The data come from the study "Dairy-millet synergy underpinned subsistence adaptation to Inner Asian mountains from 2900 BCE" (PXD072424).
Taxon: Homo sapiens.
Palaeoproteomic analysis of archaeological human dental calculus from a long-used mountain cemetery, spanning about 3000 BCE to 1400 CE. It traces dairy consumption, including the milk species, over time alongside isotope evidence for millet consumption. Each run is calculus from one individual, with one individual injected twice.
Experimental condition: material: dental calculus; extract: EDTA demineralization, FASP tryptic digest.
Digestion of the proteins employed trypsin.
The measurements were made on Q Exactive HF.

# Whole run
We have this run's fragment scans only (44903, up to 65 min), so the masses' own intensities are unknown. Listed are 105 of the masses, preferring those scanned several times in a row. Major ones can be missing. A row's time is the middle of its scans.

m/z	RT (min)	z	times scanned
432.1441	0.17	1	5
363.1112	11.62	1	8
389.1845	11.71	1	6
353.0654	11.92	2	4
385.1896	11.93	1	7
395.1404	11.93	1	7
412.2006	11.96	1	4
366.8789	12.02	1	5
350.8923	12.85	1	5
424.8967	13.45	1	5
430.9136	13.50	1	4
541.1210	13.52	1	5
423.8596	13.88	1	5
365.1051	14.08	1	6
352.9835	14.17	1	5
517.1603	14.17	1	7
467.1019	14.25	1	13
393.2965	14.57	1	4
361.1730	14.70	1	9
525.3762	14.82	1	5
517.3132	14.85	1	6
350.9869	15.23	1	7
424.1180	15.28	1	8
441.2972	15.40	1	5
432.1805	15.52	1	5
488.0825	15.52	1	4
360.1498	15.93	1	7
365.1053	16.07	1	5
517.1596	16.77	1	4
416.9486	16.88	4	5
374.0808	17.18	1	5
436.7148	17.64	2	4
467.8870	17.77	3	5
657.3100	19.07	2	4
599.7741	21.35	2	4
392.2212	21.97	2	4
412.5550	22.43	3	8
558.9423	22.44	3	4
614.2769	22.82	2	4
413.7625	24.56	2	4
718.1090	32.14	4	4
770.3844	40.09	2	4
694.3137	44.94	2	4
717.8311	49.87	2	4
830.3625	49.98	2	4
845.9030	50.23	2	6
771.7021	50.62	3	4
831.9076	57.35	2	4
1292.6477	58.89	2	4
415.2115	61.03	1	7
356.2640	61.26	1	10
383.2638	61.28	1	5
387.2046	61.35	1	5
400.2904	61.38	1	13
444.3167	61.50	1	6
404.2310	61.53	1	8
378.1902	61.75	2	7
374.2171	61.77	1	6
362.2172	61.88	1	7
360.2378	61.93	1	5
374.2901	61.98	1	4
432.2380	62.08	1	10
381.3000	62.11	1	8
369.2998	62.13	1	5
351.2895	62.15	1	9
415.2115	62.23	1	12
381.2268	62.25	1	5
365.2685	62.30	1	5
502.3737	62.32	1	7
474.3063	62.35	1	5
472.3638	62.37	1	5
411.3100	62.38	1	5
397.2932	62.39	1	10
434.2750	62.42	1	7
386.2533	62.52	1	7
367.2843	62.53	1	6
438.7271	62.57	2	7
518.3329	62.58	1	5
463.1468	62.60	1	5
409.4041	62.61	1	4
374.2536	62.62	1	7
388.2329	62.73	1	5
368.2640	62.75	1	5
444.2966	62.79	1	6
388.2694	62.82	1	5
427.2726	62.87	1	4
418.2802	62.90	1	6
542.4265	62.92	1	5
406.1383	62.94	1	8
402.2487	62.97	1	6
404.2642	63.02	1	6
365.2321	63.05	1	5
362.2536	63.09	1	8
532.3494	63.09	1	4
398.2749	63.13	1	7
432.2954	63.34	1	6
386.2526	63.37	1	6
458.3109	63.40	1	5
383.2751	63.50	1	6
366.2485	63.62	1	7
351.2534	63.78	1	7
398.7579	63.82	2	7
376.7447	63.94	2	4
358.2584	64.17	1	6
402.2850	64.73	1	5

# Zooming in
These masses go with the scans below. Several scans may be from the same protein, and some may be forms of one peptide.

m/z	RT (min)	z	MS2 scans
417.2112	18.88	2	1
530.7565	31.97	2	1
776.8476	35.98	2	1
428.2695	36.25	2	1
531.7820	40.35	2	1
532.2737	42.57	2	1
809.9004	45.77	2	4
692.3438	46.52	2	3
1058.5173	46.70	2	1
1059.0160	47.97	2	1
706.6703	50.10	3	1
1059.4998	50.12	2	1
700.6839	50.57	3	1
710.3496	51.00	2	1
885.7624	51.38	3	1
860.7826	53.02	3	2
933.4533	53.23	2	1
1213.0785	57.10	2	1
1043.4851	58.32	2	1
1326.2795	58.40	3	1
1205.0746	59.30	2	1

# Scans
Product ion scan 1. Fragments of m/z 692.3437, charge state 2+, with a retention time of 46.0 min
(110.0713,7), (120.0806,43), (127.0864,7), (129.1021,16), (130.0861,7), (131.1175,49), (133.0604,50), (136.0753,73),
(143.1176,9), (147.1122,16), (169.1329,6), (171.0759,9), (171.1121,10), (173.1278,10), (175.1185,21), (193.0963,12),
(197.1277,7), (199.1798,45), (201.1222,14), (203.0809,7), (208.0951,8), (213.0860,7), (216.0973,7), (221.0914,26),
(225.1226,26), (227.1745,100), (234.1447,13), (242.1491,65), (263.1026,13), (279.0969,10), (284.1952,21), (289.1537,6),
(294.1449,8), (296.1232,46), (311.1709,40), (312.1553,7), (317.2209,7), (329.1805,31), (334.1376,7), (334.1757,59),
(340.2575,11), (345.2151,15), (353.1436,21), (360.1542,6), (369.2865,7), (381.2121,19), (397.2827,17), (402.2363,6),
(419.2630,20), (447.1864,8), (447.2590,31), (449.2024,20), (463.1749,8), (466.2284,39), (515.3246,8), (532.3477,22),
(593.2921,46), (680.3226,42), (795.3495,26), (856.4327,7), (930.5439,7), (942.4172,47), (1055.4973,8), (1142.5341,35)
Fragment assignments:
147.1122,y1 +K
234.1447,y2 +S
381.2121,y3 +F
593.2921,y5 +PD
680.3226,y6 +S
795.3495,y7 +D
942.4172,y8 +F
1055.4973,y9 +L
1142.5341,y10 +S
242.1491,b2 +LQ
329.1805,b3 +S
129.1021,y1-H2O
130.0861,y1-NH3
225.1226,b2-NH3
311.1709,b3-H2O
312.1553,b3-NH3
360.1542,PDF internal
447.1864,FDSP internal
120.0806,imm F
Putative IDs:
- LQSLFDSPDFSK	99%
Source protein: Pigment epithelium-derived factor (SERPINF1, P36955)

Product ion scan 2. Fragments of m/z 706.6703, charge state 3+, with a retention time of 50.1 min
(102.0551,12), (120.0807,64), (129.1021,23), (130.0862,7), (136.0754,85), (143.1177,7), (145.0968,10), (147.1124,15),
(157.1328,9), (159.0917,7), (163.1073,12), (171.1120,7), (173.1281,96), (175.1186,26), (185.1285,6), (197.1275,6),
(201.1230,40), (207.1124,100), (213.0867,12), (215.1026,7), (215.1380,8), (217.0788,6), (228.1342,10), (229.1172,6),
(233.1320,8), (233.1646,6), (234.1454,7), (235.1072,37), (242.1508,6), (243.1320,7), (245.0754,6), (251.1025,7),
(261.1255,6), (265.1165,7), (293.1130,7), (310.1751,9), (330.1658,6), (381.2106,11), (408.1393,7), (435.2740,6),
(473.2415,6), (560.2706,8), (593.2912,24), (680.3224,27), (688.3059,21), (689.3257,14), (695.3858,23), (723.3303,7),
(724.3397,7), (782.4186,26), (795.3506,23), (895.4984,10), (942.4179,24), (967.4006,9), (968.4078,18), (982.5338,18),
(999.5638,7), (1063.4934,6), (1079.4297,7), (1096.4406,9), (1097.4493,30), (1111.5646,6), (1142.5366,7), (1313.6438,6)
Relative to scan 1, the neutral mass is about 734.32 Da heavier. The peaks in common include that scan's y1, y2, y3, y5, y6, y7, y8 and y10. Shifted by that mass: that scan's b3 to 1063.4934 (b9 here).
Fragment assignments:
147.1124,y1 +K
234.1454,y2 +S
381.2106,y3 +F
593.2912,y5 +PD
680.3224,y6 +S
795.3506,y7 +D
942.4179,y8 +F
1142.5366,y10 +SL
201.1230,b2 +SL
330.1658,b3 +Q[Deamidated]
1063.4934,b9
129.1021,y1-H2O
130.0862,y1-NH3
173.1281,a2
102.0551,imm E
120.0807,imm F
Putative IDs:
- SLQ[Deamidated]EM[Oxidation]KLQ[Deamidated]SLFDSPDFSK	98%
Source protein: Pigment epithelium-derived factor (SERPINF1, P36955)

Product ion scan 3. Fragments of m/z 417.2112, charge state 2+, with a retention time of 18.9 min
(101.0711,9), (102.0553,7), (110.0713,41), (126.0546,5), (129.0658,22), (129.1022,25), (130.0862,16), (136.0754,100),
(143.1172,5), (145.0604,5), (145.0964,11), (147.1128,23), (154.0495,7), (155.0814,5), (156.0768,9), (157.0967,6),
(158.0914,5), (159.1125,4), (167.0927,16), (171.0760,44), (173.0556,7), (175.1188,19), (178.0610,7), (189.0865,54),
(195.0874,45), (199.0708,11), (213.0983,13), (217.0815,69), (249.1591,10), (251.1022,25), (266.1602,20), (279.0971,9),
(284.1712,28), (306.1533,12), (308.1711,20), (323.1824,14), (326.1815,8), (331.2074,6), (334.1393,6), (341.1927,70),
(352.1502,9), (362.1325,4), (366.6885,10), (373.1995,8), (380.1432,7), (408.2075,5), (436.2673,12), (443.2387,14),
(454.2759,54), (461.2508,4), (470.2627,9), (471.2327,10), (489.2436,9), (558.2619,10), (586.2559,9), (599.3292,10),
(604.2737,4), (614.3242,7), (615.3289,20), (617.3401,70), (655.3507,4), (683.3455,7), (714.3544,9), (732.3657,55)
Fragment assignments:
147.1128,y1 +K
284.1712,y2 +H
341.1927,y3 +G
454.2759,y4 +I
617.3401,y5 +Y
732.3657,y6 +N[Deamidated]
366.6885,y6 2+
217.0815,b2 +TN[Deamidated]
380.1432,b3 +Y
129.1022,y1-H2O
130.0862,y1-NH3
266.1602,y2-H2O
323.1824,y3-H2O
436.2673,y4-H2O
199.0708,b2-H2O
362.1325,b3-H2O
189.0865,a2
352.1502,a3
408.2075,parent-H2O 2+
167.0927,GH-CO internal
195.0874,GH internal
251.1022,N[Deamidated]Y-CO internal
279.0971,N[Deamidated]Y internal
308.1711,IGH internal
471.2327,YIGH internal
110.0713,imm H
136.0754,imm Y
Putative IDs:
- TN[Deamidated]YIGHK	99%
Source protein: Thrombospondin-1 (THBS1, P07996)

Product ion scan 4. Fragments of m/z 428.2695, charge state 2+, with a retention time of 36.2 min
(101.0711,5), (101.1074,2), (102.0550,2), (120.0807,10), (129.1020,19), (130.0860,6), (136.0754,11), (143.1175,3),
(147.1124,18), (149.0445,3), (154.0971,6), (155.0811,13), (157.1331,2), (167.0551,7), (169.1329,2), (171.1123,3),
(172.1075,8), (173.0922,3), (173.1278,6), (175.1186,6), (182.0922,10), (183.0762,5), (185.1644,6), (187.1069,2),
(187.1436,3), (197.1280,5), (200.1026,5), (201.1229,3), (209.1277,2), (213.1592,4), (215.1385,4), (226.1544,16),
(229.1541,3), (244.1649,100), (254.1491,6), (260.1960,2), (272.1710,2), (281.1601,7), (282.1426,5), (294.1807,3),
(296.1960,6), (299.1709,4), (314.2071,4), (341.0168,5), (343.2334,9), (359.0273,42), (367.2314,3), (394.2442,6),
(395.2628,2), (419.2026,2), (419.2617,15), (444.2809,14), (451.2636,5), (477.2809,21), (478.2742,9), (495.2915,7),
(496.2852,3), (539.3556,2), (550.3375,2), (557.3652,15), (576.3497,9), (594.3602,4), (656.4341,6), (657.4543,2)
Fragment assignments:
147.1124,y1 +K
244.1649,y2 +P
343.2334,y3 +V
444.2809,y4 +T
557.3652,y5 +L
656.4341,y6 +V
200.1026,b2 +QA
299.1709,b3 +V
129.1020,y1-H2O
130.0860,y1-NH3
226.1544,y2-H2O
539.3556,y5-H2O
182.0922,b2-H2O
183.0762,b2-NH3
281.1601,b3-H2O
282.1426,b3-NH3
394.2442,b4-H2O
495.2915,b5-H2O
594.3602,b6-H2O
101.0711,a1
172.1075,a2
419.2617,parent-H2O 2+
143.1175,AV-CO internal
169.1329,VP-CO internal
171.1123,AV internal
173.1278,TV-CO internal
185.1644,VL-CO internal
187.1436,LT-CO internal
197.1280,VP internal
201.1229,TV internal
213.1592,VL internal
215.1385,LT internal
296.1960,VLT-H2O internal
314.2071,VLT internal
101.1074,imm K
Putative IDs:
- QAVLTVPK	99%
Source protein: Pigment epithelium-derived factor (SERPINF1, P36955)

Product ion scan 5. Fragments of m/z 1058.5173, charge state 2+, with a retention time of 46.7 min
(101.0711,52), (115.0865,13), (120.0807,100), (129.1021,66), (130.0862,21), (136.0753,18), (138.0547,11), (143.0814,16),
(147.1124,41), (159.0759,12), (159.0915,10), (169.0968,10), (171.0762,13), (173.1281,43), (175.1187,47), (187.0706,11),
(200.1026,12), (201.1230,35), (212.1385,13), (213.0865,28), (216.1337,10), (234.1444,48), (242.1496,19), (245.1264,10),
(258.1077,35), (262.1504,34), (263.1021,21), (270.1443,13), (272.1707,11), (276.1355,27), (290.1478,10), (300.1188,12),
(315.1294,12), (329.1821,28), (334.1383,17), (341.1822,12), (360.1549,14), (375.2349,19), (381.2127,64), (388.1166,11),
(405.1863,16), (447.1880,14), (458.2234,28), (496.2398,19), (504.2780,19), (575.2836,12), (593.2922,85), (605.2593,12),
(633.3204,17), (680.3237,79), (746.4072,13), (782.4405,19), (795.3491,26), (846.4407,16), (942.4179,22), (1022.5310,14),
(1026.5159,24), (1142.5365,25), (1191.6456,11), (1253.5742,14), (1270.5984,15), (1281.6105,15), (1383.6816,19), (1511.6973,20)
Relative to scan 2, this peptide measures about 1.97 Da lighter. Shared peaks include that scan's y1, y2, y3, y5, y6, y7, y8 and y10.
Fragment assignments:
147.1124,y1 +K
234.1444,y2 +S
381.2127,y3 +F
496.2398,y4 +D
593.2922,y5 +P
680.3237,y6 +S
795.3491,y7 +D
942.4179,y8 +F
1142.5365,y10 +SL
1270.5984,y11 +Q
1383.6816,y12 +L
201.1230,b2 +SL
329.1821,b3 +Q
458.2234,b4 +E
605.2593,b5 +M[Oxidation]
846.4407,b7 +KL
129.1021,y1-H2O
130.0862,y1-NH3
216.1337,y2-H2O
575.2836,y5-H2O
1253.5742,y11-NH3
782.4405,b7-CH4SO
173.1281,a2
1026.5159,parent-CH4SO 2+
213.0865,PD internal
242.1496,LQ internal
258.1077,QE internal
263.1021,FD internal
276.1355,M[Oxidation]K internal
300.1188,DSP internal
360.1549,PDF internal
447.1880,FDSP internal
101.0711,imm Q
120.0807,imm F
Putative IDs:
- SLQEM[Oxidation]KLQSLFDSPDFSK	99%
Source protein: Pigment epithelium-derived factor (SERPINF1, P36955)

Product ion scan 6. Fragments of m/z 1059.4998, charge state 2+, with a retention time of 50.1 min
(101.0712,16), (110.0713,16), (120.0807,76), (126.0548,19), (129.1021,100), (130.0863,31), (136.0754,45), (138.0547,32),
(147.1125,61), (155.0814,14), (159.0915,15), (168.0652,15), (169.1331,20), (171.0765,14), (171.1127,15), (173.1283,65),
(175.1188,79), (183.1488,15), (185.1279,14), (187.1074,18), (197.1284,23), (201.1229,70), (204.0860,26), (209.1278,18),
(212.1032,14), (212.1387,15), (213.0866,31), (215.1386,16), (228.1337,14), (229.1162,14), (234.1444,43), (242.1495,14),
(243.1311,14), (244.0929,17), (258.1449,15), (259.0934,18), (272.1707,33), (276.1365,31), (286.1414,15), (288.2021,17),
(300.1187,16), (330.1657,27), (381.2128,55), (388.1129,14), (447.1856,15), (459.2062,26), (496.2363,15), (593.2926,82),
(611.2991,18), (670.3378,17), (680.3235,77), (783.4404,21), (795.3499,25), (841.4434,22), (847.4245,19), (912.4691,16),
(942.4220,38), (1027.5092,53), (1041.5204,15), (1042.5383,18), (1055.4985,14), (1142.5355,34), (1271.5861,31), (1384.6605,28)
The same neutral mass as scan 2, in a different charge state and at about the same time. Recurring here: that scan's y1, y2, y3, y5, y6, y7, y8 and y10.
Fragment assignments:
147.1125,y1 +K
234.1444,y2 +S
381.2128,y3 +F
496.2363,y4 +D
593.2926,y5 +P
680.3235,y6 +S
795.3499,y7 +D
942.4220,y8 +F
1055.4985,y9 +L
1142.5355,y10 +S
1271.5861,y11 +Q[Deamidated]
1384.6605,y12 +L
201.1229,b2 +SL
330.1657,b3 +Q[Deamidated]
459.2062,b4 +E
847.4245,b7 +M[Oxidation]KL
129.1021,y1-H2O
130.0863,y1-NH3
670.3378,b6-CH4SO
912.4691,b8-CH4SO
173.1283,a2
213.0866,PD internal
215.1386,LQ[Deamidated]-CO internal
243.1311,LQ[Deamidated] internal
259.0934,Q[Deamidated]E internal
276.1365,M[Oxidation]K internal
300.1187,DSP internal
447.1856,FDSP internal
120.0807,imm F
Putative IDs:
- SLQ[Deamidated]EM[Oxidation]KLQ[Deamidated]SLFDSPDFSK	99%
Source protein: Pigment epithelium-derived factor (SERPINF1, P36955)

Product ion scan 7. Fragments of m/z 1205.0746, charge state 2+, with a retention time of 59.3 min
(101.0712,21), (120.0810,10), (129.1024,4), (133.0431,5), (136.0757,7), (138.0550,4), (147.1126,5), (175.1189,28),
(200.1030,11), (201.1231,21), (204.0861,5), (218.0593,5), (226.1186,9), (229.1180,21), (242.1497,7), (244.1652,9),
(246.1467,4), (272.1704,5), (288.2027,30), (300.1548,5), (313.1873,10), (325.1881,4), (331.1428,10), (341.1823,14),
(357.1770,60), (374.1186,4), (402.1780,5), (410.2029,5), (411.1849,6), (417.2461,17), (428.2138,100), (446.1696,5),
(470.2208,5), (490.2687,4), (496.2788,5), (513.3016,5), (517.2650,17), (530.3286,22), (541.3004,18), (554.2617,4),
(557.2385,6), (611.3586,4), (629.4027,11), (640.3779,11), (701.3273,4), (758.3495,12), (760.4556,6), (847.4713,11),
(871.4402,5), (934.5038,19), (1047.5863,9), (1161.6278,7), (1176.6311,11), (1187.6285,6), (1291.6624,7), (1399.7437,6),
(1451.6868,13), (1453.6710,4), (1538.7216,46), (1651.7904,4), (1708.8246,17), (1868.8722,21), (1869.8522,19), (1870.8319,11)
Fragment assignments:
175.1189,y1 +R
288.2027,y2 +L
417.2461,y3 +E
530.3286,y4 +L
629.4027,y5 +V
847.4713,y7 +SM
934.5038,y8 +S
1047.5863,y9 +L
1176.6311,y10 +E
1291.6624,y11 +D
1451.6868,y12 +C[Carbamidomethyl]
1538.7216,y13 +S
1651.7904,y14 +I
1708.8246,y15 +G
229.1180,b2 +DL
357.1770,b3 +Q
428.2138,b4 +A
541.3004,b5 +I
701.3273,b6 +C[Carbamidomethyl]
758.3495,b7 +G
871.4402,b8 +I
513.3016,y4-NH3
410.2029,b4-H2O
411.1849,b4-NH3
201.1231,a2
200.1030,QA internal
218.0593,C[Carbamidomethyl]G internal
242.1497,LQ internal
313.1873,LQA internal
331.1428,IC[Carbamidomethyl]G internal
402.1780,AIC[Carbamidomethyl]G internal
101.0712,imm Q
133.0431,imm C(cam)
Putative IDs:
- DLQAIC[Carbamidomethyl]GISC[Carbamidomethyl]DELSSMVLELR	99%
Source protein: Thrombospondin-1 (THBS1, P07996)

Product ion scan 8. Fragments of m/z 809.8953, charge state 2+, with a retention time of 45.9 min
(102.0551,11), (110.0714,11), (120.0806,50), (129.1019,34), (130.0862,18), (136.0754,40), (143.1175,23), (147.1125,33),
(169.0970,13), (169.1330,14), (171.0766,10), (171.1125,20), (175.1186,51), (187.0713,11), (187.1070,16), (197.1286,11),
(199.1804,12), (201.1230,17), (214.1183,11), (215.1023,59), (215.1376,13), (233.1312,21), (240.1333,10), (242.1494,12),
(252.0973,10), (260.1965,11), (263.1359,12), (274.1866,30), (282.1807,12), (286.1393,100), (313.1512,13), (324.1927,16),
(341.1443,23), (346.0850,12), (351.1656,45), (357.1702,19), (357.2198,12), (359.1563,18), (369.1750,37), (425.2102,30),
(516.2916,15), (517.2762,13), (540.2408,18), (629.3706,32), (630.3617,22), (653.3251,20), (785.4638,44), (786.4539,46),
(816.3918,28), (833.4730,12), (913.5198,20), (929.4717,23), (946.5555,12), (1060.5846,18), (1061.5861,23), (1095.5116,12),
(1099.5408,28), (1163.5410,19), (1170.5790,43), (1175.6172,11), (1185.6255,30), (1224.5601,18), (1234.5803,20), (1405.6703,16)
Fragment assignments:
175.1186,y1 +R
274.1866,y2 +V
516.2916,y4 +QN
629.3706,y5 +L
785.4638,y7 +GV
913.5198,y8 +Q
1060.5846,y9 +F
1175.6172,y10 +N[Deamidated]
1405.6703,y12 +N[Deamidated]D
214.1183,b3 +GGV
346.0850,N[Deamidated]DN[Deamidated] internal
120.0806,imm F
1061.5861,y9 M+1
Putative IDs:
- GGVN[Deamidated]DN[Deamidated]FQGVLQNVR	98%
Source protein: Thrombospondin-1 (THBS1, P07996)

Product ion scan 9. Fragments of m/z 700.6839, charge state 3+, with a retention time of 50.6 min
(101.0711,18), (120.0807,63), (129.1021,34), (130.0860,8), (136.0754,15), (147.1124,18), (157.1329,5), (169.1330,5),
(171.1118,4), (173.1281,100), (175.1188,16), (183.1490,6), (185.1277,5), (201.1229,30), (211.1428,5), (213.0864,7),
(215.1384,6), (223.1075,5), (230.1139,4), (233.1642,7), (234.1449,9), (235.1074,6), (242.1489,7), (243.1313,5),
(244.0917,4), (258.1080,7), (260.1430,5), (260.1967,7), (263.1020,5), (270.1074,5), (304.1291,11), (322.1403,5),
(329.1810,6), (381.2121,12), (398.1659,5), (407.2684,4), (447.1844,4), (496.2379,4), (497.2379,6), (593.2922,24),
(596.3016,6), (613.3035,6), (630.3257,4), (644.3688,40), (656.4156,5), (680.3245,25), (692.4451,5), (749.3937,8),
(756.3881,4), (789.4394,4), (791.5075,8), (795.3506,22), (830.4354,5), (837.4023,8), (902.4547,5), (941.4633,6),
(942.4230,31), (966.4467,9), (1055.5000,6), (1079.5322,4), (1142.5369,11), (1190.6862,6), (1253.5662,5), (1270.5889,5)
Compared with scan 5, the neutral mass is about 15.99 Da lighter. The peaks in common include scan 5's y3, y4, y5, y6, y7, y8, y10 and y11. Moved by the same mass: that scan's b7 to 830.4354.
Fragment assignments:
147.1124,y1 +K
234.1449,y2 +S
381.2121,y3 +F
496.2379,y4 +D
593.2922,y5 +P
680.3245,y6 +S
795.3506,y7 +D
942.4230,y8 +F
1055.5000,y9 +L
1142.5369,y10 +S
1270.5889,y11 +Q
756.3881,y13 2+ +KL
201.1229,b2 +SL
329.1810,b3 +Q
830.4354,b7
129.1021,y1-H2O
130.0860,y1-NH3
1253.5662,y11-NH3
941.4633,b8-NH3
173.1281,a2
213.0864,PD internal
230.1139,QE-CO internal
235.1074,FS internal
242.1489,LQ internal
258.1080,QE internal
260.1430,MK internal
263.1020,FD internal
447.1844,FDSP internal
101.0711,imm Q
120.0807,imm F
Putative IDs:
- SLQEMKLQSLFDSPDFSK	99%
Source protein: Pigment epithelium-derived factor (SERPINF1, P36955)

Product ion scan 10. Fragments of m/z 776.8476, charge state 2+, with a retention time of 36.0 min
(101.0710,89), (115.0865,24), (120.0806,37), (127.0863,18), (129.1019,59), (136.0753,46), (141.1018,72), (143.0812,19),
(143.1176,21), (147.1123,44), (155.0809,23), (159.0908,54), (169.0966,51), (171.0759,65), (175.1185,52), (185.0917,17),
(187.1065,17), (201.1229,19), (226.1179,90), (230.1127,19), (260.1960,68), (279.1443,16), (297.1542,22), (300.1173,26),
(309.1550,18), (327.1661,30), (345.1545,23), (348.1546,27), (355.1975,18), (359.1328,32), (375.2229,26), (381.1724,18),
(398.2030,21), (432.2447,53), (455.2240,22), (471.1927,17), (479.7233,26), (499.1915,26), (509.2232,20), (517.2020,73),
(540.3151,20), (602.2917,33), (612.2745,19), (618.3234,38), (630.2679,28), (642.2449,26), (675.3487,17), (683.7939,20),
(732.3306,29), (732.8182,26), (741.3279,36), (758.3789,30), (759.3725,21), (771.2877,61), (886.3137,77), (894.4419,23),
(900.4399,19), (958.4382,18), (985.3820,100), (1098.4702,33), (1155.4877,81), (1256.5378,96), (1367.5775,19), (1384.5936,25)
Fragment assignments:
175.1185,y1 +R
642.2449,y4 +C[Carbamidomethyl]C[Carbamidomethyl]F
771.2877,y5 +E
886.3137,y6 +D
985.3820,y7 +V
1098.4702,y8 +I
1155.4877,y9 +G
1256.5378,y10 +T
1384.5936,y11 +Q
741.3279,y12 2+ +P
169.0966,b2 +AP
297.1542,b3 +Q
398.2030,b4 +T
455.2240,b5 +G
1367.5775,y11-NH3
683.7939,y11-H2O 2+
732.8182,y12-NH3 2+
279.1443,b3-H2O
381.1724,b4-NH3
141.1018,a2
226.1179,PQ internal
230.1127,QT internal
309.1550,PQT-H2O internal
327.1661,PQT internal
101.0710,imm Q
120.0806,imm F
Putative IDs:
- APQTGIVDEC[Carbamidomethyl]C[Carbamidomethyl]FR	99%
Source protein: Insulin-like growth factor 1 (IGF1, P05019)

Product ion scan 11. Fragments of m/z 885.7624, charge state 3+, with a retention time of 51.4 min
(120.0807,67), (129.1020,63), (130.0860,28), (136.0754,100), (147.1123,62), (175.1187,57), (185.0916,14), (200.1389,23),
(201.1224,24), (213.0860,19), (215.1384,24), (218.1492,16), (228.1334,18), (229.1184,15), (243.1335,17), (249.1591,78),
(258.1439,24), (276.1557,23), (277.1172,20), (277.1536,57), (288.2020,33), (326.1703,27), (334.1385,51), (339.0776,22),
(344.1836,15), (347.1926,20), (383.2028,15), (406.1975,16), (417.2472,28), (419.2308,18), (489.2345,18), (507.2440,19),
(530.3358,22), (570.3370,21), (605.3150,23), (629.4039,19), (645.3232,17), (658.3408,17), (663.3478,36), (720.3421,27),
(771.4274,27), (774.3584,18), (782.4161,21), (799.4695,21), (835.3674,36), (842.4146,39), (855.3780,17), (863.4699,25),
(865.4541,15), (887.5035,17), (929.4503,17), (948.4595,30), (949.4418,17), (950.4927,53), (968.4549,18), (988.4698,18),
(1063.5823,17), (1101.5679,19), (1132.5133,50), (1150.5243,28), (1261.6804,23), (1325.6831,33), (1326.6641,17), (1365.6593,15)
Relative to scan 7, the neutral mass is about 246.13 Da heavier. Recurring here: that scan's y1, y2, y3, y4 and y5.
Fragment assignments:
175.1187,y1 +R
288.2020,y2 +L
417.2472,y3 +E
530.3358,y4 +L
629.4039,y5 +V
863.4699,y7 +SM[Oxidation]
950.4927,y8 +S
1063.5823,y9 +L
658.3408,b6
771.4274,b7 +I
988.4698,b9 +C[Carbamidomethyl]G
1101.5679,b10 +I
799.4695,y7-CH4SO
645.3232,y11-H2O 2+
Putative IDs:
- TKDLQ[Deamidated]AIC[Carbamidomethyl]GISC[Carbamidomethyl]DELSSM[Oxidation]VLELR	95%
Source protein: Thrombospondin-1 (THBS1, P07996)

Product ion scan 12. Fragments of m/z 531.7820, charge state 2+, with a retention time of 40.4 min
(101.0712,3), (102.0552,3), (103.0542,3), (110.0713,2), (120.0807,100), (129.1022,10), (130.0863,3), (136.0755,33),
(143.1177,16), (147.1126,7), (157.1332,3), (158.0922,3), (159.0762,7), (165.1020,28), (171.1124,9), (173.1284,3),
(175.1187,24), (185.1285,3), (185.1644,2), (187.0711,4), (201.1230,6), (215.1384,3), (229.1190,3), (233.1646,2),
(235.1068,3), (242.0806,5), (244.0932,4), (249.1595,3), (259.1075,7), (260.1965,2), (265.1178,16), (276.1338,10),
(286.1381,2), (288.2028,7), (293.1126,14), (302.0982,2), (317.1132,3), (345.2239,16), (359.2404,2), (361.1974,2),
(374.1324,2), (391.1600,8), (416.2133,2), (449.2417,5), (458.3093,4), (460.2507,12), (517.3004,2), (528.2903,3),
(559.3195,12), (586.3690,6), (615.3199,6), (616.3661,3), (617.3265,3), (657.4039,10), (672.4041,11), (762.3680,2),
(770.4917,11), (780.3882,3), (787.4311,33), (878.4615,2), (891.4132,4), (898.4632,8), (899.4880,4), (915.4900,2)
Fragment assignments:
175.1187,y1 +R
345.2239,y3 +AV
460.2507,y4 +D
559.3195,y5 +V
672.4041,y6 +L
787.4311,y7 +D
915.4900,y8 +Q
276.1338,b2 +FQ
391.1600,b3 +D
158.0922,y1-NH3
898.4632,y8-NH3
449.2417,y8-H2O 2+
259.1075,b2-NH3
374.1324,b3-NH3
143.1177,AV-CO internal
159.0762,DA-CO internal
171.1124,AV internal
187.0711,DA internal
201.1230,DL-CO internal
229.1190,DL internal
244.0932,QD internal
286.1381,VDA internal
101.0712,imm Q
120.0807,imm F
Putative IDs:
- FQDLVDAVR	99%
Source protein: Thrombospondin-1 (THBS1, P07996)

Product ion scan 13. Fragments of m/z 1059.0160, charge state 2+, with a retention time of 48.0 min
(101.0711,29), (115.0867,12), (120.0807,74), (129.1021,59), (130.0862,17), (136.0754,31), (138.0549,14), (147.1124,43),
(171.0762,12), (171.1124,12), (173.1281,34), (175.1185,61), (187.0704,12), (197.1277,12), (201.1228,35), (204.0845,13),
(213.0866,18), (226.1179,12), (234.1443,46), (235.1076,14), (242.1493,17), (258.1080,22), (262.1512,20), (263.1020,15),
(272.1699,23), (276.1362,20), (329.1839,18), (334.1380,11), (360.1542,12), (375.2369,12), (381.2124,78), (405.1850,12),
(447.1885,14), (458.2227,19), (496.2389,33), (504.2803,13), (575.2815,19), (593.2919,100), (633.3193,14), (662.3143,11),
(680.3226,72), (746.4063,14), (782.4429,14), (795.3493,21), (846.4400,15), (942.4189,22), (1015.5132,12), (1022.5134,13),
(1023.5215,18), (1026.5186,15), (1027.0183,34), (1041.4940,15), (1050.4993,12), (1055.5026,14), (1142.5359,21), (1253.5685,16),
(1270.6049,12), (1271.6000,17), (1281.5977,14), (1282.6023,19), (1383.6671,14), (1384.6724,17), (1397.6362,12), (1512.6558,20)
Fragment assignments:
147.1124,y1 +K
234.1443,y2 +S
381.2124,y3 +F
496.2389,y4 +D
593.2919,y5 +P
680.3226,y6 +S
795.3493,y7 +D
942.4189,y8 +F
1055.5026,y9 +L
1142.5359,y10 +S
1383.6671,y12 +LQ
201.1228,b2 +SL
329.1839,b3 +Q
458.2227,b4 +E
846.4400,b7 +M[Oxidation]KL
129.1021,y1-H2O
130.0862,y1-NH3
575.2815,y5-H2O
662.3143,y6-H2O
1253.5685,y11-NH3
782.4429,b7-CH4SO
173.1281,a2
1026.5186,parent-CH4SO 2+
213.0866,PD internal
235.1076,FS internal
242.1493,LQ internal
258.1080,QE internal
263.1020,FD internal
276.1362,M[Oxidation]K internal
360.1542,PDF internal
447.1885,FDSP internal
101.0711,imm Q
120.0807,imm F
1027.0183,parent-CH4SO 2+ M+1
1384.6724,y12 M+1
Putative IDs:
- SLQEM[Oxidation]KLQSLFDSPDFSK picked at isotope +1	99%
Source protein: Pigment epithelium-derived factor (SERPINF1, P36955)

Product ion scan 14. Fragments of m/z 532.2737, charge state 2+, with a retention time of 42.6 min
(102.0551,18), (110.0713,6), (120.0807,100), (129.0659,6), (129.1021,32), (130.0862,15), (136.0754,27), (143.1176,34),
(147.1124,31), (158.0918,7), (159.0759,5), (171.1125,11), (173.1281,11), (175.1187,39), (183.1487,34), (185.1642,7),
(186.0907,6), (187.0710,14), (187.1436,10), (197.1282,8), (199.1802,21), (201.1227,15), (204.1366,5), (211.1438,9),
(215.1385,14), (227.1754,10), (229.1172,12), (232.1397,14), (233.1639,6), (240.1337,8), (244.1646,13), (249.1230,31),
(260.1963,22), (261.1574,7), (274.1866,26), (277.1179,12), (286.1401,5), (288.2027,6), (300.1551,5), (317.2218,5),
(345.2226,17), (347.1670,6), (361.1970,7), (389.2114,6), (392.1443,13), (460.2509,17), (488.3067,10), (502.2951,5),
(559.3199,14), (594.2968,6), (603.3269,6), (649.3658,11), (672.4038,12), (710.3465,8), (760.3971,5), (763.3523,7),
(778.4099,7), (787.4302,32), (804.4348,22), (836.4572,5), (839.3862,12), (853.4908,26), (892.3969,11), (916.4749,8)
Against scan 12, this peptide measures about 0.98 Da heavier. Recurring here: scan 12's y1, y3, y4, y5, y6 and y7. Shifted by that mass: scan 12's b2 to 277.1179, b3 to 392.1443, y8 to 916.4749.
Fragment assignments:
175.1187,y1 +R
274.1866,y2 +V
345.2226,y3 +A
460.2509,y4 +D
559.3199,y5 +V
672.4038,y6 +L
787.4302,y7 +D
916.4749,y8 +Q[Deamidated]
277.1179,b2 +FQ[Deamidated]
392.1443,b3 +D
158.0918,y1-NH3
249.1230,a2
286.1401,VDA internal
120.0807,imm F
Putative IDs:
- FQ[Deamidated]DLVDAVR	99%
Source protein: Thrombospondin-1 (THBS1, P07996)

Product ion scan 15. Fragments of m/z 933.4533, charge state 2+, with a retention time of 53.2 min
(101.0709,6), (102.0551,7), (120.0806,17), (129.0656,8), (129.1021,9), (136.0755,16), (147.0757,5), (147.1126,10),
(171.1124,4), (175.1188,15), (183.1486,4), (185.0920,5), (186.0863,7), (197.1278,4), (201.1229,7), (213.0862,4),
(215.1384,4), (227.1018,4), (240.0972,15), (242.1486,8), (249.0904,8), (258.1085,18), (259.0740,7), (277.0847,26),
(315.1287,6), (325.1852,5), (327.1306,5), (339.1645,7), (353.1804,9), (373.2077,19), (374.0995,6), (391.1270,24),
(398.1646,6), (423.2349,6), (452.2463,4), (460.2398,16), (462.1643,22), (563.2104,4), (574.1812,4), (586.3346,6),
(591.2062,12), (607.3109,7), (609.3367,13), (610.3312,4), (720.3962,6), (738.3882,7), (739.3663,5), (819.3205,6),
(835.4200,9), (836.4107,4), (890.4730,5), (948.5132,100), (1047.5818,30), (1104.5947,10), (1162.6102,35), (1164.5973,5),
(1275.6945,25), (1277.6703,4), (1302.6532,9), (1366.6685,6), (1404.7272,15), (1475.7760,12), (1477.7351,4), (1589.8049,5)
Fragment assignments:
175.1188,y1 +R
423.2349,y3 +FT
609.3367,y5 +SV
948.5132,y8 +PIQ[Deamidated]
1047.5818,y9 +V
1162.6102,y10 +D
1275.6945,y11 +L
1404.7272,y12 +E
1475.7760,y13 +A
1589.8049,y14 +N
277.0847,b2 +M[Oxidation]E
391.1270,b3 +N
462.1643,b4 +A
591.2062,b5 +E
819.3205,b7 +LD
213.0862,b2-CH4SO
259.0740,b2-H2O
327.1306,b3-CH4SO
374.0995,b3-NH3
398.1646,b4-CH4SO
574.1812,b5-NH3
249.0904,a2
563.2104,a5
186.0863,NA internal
197.1278,VP internal
315.1287,ENA internal
102.0551,imm E
120.0806,imm F
Putative IDs:
- M[Oxidation]ENAELDVPIQ[Deamidated]SVFTR	98%
Source protein: Thrombospondin-1 (THBS1, P07996)

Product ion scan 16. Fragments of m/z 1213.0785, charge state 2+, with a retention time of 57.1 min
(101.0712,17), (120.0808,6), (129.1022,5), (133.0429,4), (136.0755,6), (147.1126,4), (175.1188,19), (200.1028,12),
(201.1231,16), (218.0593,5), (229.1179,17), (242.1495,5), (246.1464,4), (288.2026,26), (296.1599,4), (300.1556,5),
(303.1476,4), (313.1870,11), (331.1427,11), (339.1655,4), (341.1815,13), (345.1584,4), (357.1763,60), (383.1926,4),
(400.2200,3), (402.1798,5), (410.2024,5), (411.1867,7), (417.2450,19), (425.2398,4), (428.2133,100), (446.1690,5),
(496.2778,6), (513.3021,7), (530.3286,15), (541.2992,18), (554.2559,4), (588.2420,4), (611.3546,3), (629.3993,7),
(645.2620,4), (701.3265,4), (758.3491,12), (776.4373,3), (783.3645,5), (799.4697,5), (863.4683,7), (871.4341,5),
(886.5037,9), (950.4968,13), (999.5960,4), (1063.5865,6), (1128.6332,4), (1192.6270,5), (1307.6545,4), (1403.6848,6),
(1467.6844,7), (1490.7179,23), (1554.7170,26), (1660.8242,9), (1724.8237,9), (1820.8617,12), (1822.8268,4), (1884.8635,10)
Against scan 7, this peptide measures about 16.01 Da heavier. The peaks in common include that scan's b6, b7, b8, y1, y2, y3, y4 and y5. Moved by the same mass: scan 7's y7 to 863.4683, y8 to 950.4968, y9 to 1063.5865, y10 to 1192.6270, y11 to 1307.6545.
Fragment assignments:
175.1188,y1 +R
288.2026,y2 +L
417.2450,y3 +E
530.3286,y4 +L
629.3993,y5 +V
776.4373,y6 +M[Oxidation]
863.4683,y7 +S
950.4968,y8 +S
1063.5865,y9 +L
1192.6270,y10 +E
1307.6545,y11 +D
1467.6844,y12 +C[Carbamidomethyl]
1554.7170,y13 +S
1724.8237,y15 +GI
1884.8635,y16 +C[Carbamidomethyl]
229.1179,b2 +DL
357.1763,b3 +Q
428.2133,b4 +A
541.2992,b5 +I
701.3265,b6 +C[Carbamidomethyl]
758.3491,b7 +G
871.4341,b8 +I
400.2200,y3-NH3
513.3021,y4-NH3
799.4697,y7-CH4SO
886.5037,y8-CH4SO
1128.6332,y10-CH4SO
1403.6848,y12-CH4SO
1490.7179,y13-CH4SO
1660.8242,y15-CH4SO
1820.8617,y16-CH4SO
339.1655,b3-H2O
410.2024,b4-H2O
411.1867,b4-NH3
201.1231,a2
200.1028,QA internal
218.0593,C[Carbamidomethyl]G internal
242.1495,LQ internal
313.1870,LQA internal
331.1427,IC[Carbamidomethyl]G internal
345.1584,AIC[Carbamidomethyl] internal
402.1798,AIC[Carbamidomethyl]G internal
101.0712,imm Q
133.0429,imm C(cam)
Putative IDs:
- DLQAIC[Carbamidomethyl]GISC[Carbamidomethyl]DELSSM[Oxidation]VLELR	99%
Source protein: Thrombospondin-1 (THBS1, P07996)

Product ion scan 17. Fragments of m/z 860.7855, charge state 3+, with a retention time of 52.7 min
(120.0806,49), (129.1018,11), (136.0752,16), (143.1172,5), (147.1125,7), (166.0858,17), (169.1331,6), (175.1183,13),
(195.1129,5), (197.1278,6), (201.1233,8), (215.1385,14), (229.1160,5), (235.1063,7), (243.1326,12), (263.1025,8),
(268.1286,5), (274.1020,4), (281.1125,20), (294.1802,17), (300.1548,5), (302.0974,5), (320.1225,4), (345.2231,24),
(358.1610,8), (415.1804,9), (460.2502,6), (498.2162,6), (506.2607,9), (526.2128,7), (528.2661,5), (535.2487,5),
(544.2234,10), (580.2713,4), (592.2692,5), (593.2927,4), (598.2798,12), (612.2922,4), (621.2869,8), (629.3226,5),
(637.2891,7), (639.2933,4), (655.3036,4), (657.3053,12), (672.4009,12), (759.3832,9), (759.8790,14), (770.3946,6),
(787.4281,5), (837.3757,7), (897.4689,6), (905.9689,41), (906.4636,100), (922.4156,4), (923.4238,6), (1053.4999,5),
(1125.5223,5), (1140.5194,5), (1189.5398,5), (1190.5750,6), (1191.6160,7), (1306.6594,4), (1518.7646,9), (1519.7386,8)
Compared with scan 14, this peptide measures about 1516.80 Da heavier. The peaks in common include scan 14's y1, y3, y4, y6 and y7.
Fragment assignments:
175.1183,y1 +R
345.2231,y3 +AV
460.2502,y4 +D
672.4009,y6 +LV
787.4281,y7 +D
759.3832,y13 2+
905.9689,y16 2+ +PPV
243.1326,b2 +IE
358.1610,b3 +D
544.2234,b5 +AN[Deamidated]
657.3053,b6 +L
770.3946,b7 +I
1518.7646,b14
759.8790,b14 2+
526.2128,b5-H2O
639.2933,b6-H2O
215.1385,a2
294.1802,PPV internal
300.1548,AN[Deamidated]L internal
302.0974,DAN[Deamidated] internal
415.1804,DAN[Deamidated]L internal
506.2607,PPVPD internal
621.2869,PPVPDD internal
120.0806,imm F
Putative IDs:
- IEDAN[Deamidated]LIPPVPDDKFQDLVDAVR	75%
- IEDANLIPPVPDDKFQDLVDAVR picked at isotope +1	10%
Source protein: Thrombospondin-1 (THBS1, P07996)

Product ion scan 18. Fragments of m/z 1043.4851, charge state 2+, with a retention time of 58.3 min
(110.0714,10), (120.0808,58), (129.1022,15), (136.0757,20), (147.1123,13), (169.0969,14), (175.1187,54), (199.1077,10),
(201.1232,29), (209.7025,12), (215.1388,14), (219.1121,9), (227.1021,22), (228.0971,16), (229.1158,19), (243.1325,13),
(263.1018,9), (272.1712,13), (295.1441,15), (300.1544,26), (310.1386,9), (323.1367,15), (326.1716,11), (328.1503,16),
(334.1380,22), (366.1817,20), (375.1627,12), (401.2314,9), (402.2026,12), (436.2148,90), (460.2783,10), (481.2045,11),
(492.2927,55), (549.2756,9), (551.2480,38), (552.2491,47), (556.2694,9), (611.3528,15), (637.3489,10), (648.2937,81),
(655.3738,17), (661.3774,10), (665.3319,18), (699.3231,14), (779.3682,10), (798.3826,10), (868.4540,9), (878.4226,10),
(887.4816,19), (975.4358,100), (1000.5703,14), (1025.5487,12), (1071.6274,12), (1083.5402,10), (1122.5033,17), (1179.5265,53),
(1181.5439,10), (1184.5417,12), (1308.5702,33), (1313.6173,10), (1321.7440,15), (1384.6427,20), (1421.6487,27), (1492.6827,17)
Fragment assignments:
175.1187,y1 +R
436.2148,y4 +SSS
648.2937,y6 +PN[Deamidated]
975.4358,y9 +PTE
1122.5033,y10 +F
1179.5265,y11 +G
1308.5702,y12 +E
1421.6487,y13 +L
1492.6827,y14 +A
229.1158,b2 +LD
300.1544,b3 +A
665.3319,b6 +FFA
201.1232,a2
199.1077,PT internal
215.1388,LE-CO internal
219.1121,AF internal
227.1021,EP internal
243.1325,LE internal
295.1441,FF internal
310.1386,PTE-H2O internal
328.1503,PTE internal
334.1380,DAF internal
366.1817,AFF internal
481.2045,DAFF internal
120.0808,imm F
Putative IDs:
- LDAFFALEGFPTEPN[Deamidated]SSSR	90%
Source protein: Extracellular superoxide dismutase [Cu-Zn] (SOD3, P08294)

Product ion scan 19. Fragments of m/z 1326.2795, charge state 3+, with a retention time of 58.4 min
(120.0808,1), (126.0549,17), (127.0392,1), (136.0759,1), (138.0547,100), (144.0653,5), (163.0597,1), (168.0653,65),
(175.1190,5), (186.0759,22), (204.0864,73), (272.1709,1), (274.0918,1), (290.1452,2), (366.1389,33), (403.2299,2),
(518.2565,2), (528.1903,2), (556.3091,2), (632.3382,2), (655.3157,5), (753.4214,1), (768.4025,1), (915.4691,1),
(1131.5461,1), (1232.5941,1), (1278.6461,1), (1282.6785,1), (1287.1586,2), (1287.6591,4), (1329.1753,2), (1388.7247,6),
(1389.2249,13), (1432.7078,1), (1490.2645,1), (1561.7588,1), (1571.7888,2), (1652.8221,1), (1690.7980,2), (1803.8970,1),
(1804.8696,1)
Fragment assignments: -
Putative IDs: not identified

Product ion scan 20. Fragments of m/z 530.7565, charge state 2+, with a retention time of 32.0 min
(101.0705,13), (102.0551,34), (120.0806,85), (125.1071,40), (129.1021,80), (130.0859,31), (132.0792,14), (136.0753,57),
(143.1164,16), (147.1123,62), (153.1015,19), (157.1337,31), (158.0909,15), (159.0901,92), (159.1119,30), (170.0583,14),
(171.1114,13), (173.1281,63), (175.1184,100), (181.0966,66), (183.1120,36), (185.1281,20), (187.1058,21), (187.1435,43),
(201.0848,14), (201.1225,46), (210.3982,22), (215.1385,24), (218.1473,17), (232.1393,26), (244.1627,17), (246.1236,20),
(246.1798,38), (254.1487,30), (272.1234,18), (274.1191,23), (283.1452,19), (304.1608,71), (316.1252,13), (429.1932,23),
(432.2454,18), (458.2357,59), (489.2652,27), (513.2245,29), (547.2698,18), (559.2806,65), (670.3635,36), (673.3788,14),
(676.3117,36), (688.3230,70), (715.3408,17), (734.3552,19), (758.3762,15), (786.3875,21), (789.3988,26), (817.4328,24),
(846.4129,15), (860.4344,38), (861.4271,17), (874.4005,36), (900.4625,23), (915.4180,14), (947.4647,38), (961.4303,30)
Fragment assignments:
175.1184,y1 +R
232.1393,y2 +G
458.2357,y4 +PE
559.2806,y5 +T
688.3230,y6 +E
874.4005,y7 +W
961.4303,y8 +S
187.1058,b2 +VS
158.0909,y1-NH3
429.1932,y7-NH3 2+
159.1119,a2
102.0551,imm E
159.0901,imm W
Putative IDs:
- VSWETPEGR	98%
Source protein: Sushi repeat-containing protein SRPX (SRPX, P78539)

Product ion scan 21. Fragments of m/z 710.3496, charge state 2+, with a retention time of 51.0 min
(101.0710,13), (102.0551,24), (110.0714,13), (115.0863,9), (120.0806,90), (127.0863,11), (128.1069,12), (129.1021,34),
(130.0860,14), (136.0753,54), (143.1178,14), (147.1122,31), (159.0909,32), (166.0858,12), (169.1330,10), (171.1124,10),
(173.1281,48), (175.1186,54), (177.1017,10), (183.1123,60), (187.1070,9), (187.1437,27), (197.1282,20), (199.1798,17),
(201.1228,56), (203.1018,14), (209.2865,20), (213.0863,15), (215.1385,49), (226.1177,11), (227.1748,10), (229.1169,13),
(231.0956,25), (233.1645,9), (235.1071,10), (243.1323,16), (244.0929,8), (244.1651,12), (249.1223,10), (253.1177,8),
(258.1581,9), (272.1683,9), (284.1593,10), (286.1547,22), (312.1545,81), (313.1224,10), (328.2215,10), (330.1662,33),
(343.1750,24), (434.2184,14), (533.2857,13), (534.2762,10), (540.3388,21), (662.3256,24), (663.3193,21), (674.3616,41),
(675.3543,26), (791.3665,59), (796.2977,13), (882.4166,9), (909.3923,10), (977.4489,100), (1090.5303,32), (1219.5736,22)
Fragment assignments:
175.1186,y1 +R
434.2184,y3 +MQ
533.2857,y4 +V
662.3256,y5 +E
791.3665,y6 +Q[Deamidated]
977.4489,y7 +W
1090.5303,y8 +I
1219.5736,y9 +E
201.1228,b2 +VT
330.1662,b3 +E
183.1123,b2-H2O
312.1545,b3-H2O
173.1281,a2
203.1018,TE-CO internal
213.0863,TE-H2O internal
215.1385,EI-CO internal
229.1169,EV internal
231.0956,TE internal
243.1323,EI internal
101.0710,imm Q
102.0551,imm E
159.0909,imm W
Putative IDs:
- VTEIWQ[Deamidated]EVMQR	99%
Source protein: Extracellular superoxide dismutase [Cu-Zn] (SOD3, P08294)

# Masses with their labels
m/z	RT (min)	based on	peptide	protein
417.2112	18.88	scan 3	TN[Deamidated]YIGHK	THBS1
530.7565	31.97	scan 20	VSWETPEGR	SRPX
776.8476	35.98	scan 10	APQTGIVDEC[Carbamidomethyl]C[Carbamidomethyl]FR	IGF1
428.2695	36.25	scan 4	QAVLTVPK	SERPINF1
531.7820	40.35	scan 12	FQDLVDAVR	THBS1
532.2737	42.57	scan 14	FQ[Deamidated]DLVDAVR	THBS1
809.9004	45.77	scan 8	GGVN[Deamidated]DN[Deamidated]FQGVLQNVR	THBS1
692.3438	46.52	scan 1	LQSLFDSPDFSK	SERPINF1
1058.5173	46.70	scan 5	SLQEM[Oxidation]KLQSLFDSPDFSK	SERPINF1
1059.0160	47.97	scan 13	SLQEM[Oxidation]KLQSLFDSPDFSK picked at isotope +1	SERPINF1
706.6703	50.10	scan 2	SLQ[Deamidated]EM[Oxidation]KLQ[Deamidated]SLFDSPDFSK	SERPINF1
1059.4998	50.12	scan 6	SLQ[Deamidated]EM[Oxidation]KLQ[Deamidated]SLFDSPDFSK	SERPINF1
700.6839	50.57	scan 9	SLQEMKLQSLFDSPDFSK	SERPINF1
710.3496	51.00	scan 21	VTEIWQ[Deamidated]EVMQR	SOD3
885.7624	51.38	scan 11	TKDLQ[Deamidated]AIC[Carbamidomethyl]GISC[Carbamidomethyl]DELSSM[Oxidation]VLELR	THBS1
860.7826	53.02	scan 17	IEDAN[Deamidated]LIPPVPDDKFQDLVDAVR (modification uncertain)	THBS1
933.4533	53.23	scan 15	M[Oxidation]ENAELDVPIQ[Deamidated]SVFTR	THBS1
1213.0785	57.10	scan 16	DLQAIC[Carbamidomethyl]GISC[Carbamidomethyl]DELSSM[Oxidation]VLELR	THBS1
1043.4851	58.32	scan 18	LDAFFALEGFPTEPN[Deamidated]SSSR	SOD3
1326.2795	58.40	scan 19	unlabelled	-
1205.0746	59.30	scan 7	DLQAIC[Carbamidomethyl]GISC[Carbamidomethyl]DELSSMVLELR	THBS1

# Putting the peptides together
- Scans 1, 2, 4, 5, 6, 9 and 13: 3 peptides of Pigment epithelium-derived factor (SERPINF1, P36955). These scans cover residues 309-316 and 328-345 of its 418 residues.
- Scans 3, 7, 8, 11, 12, 14, 15, 16 and 17: 7 peptides of Thrombospondin-1 (THBS1, P07996). These scans cover residues 61-83, 174-189, 202-216 and 256-285 of its 1170 residues.
- Scans 18 and 21: 2 peptides of Extracellular superoxide dismutase [Cu-Zn] (SOD3, P08294). These scans cover residues 42-52 and 93-111 of its 240 residues.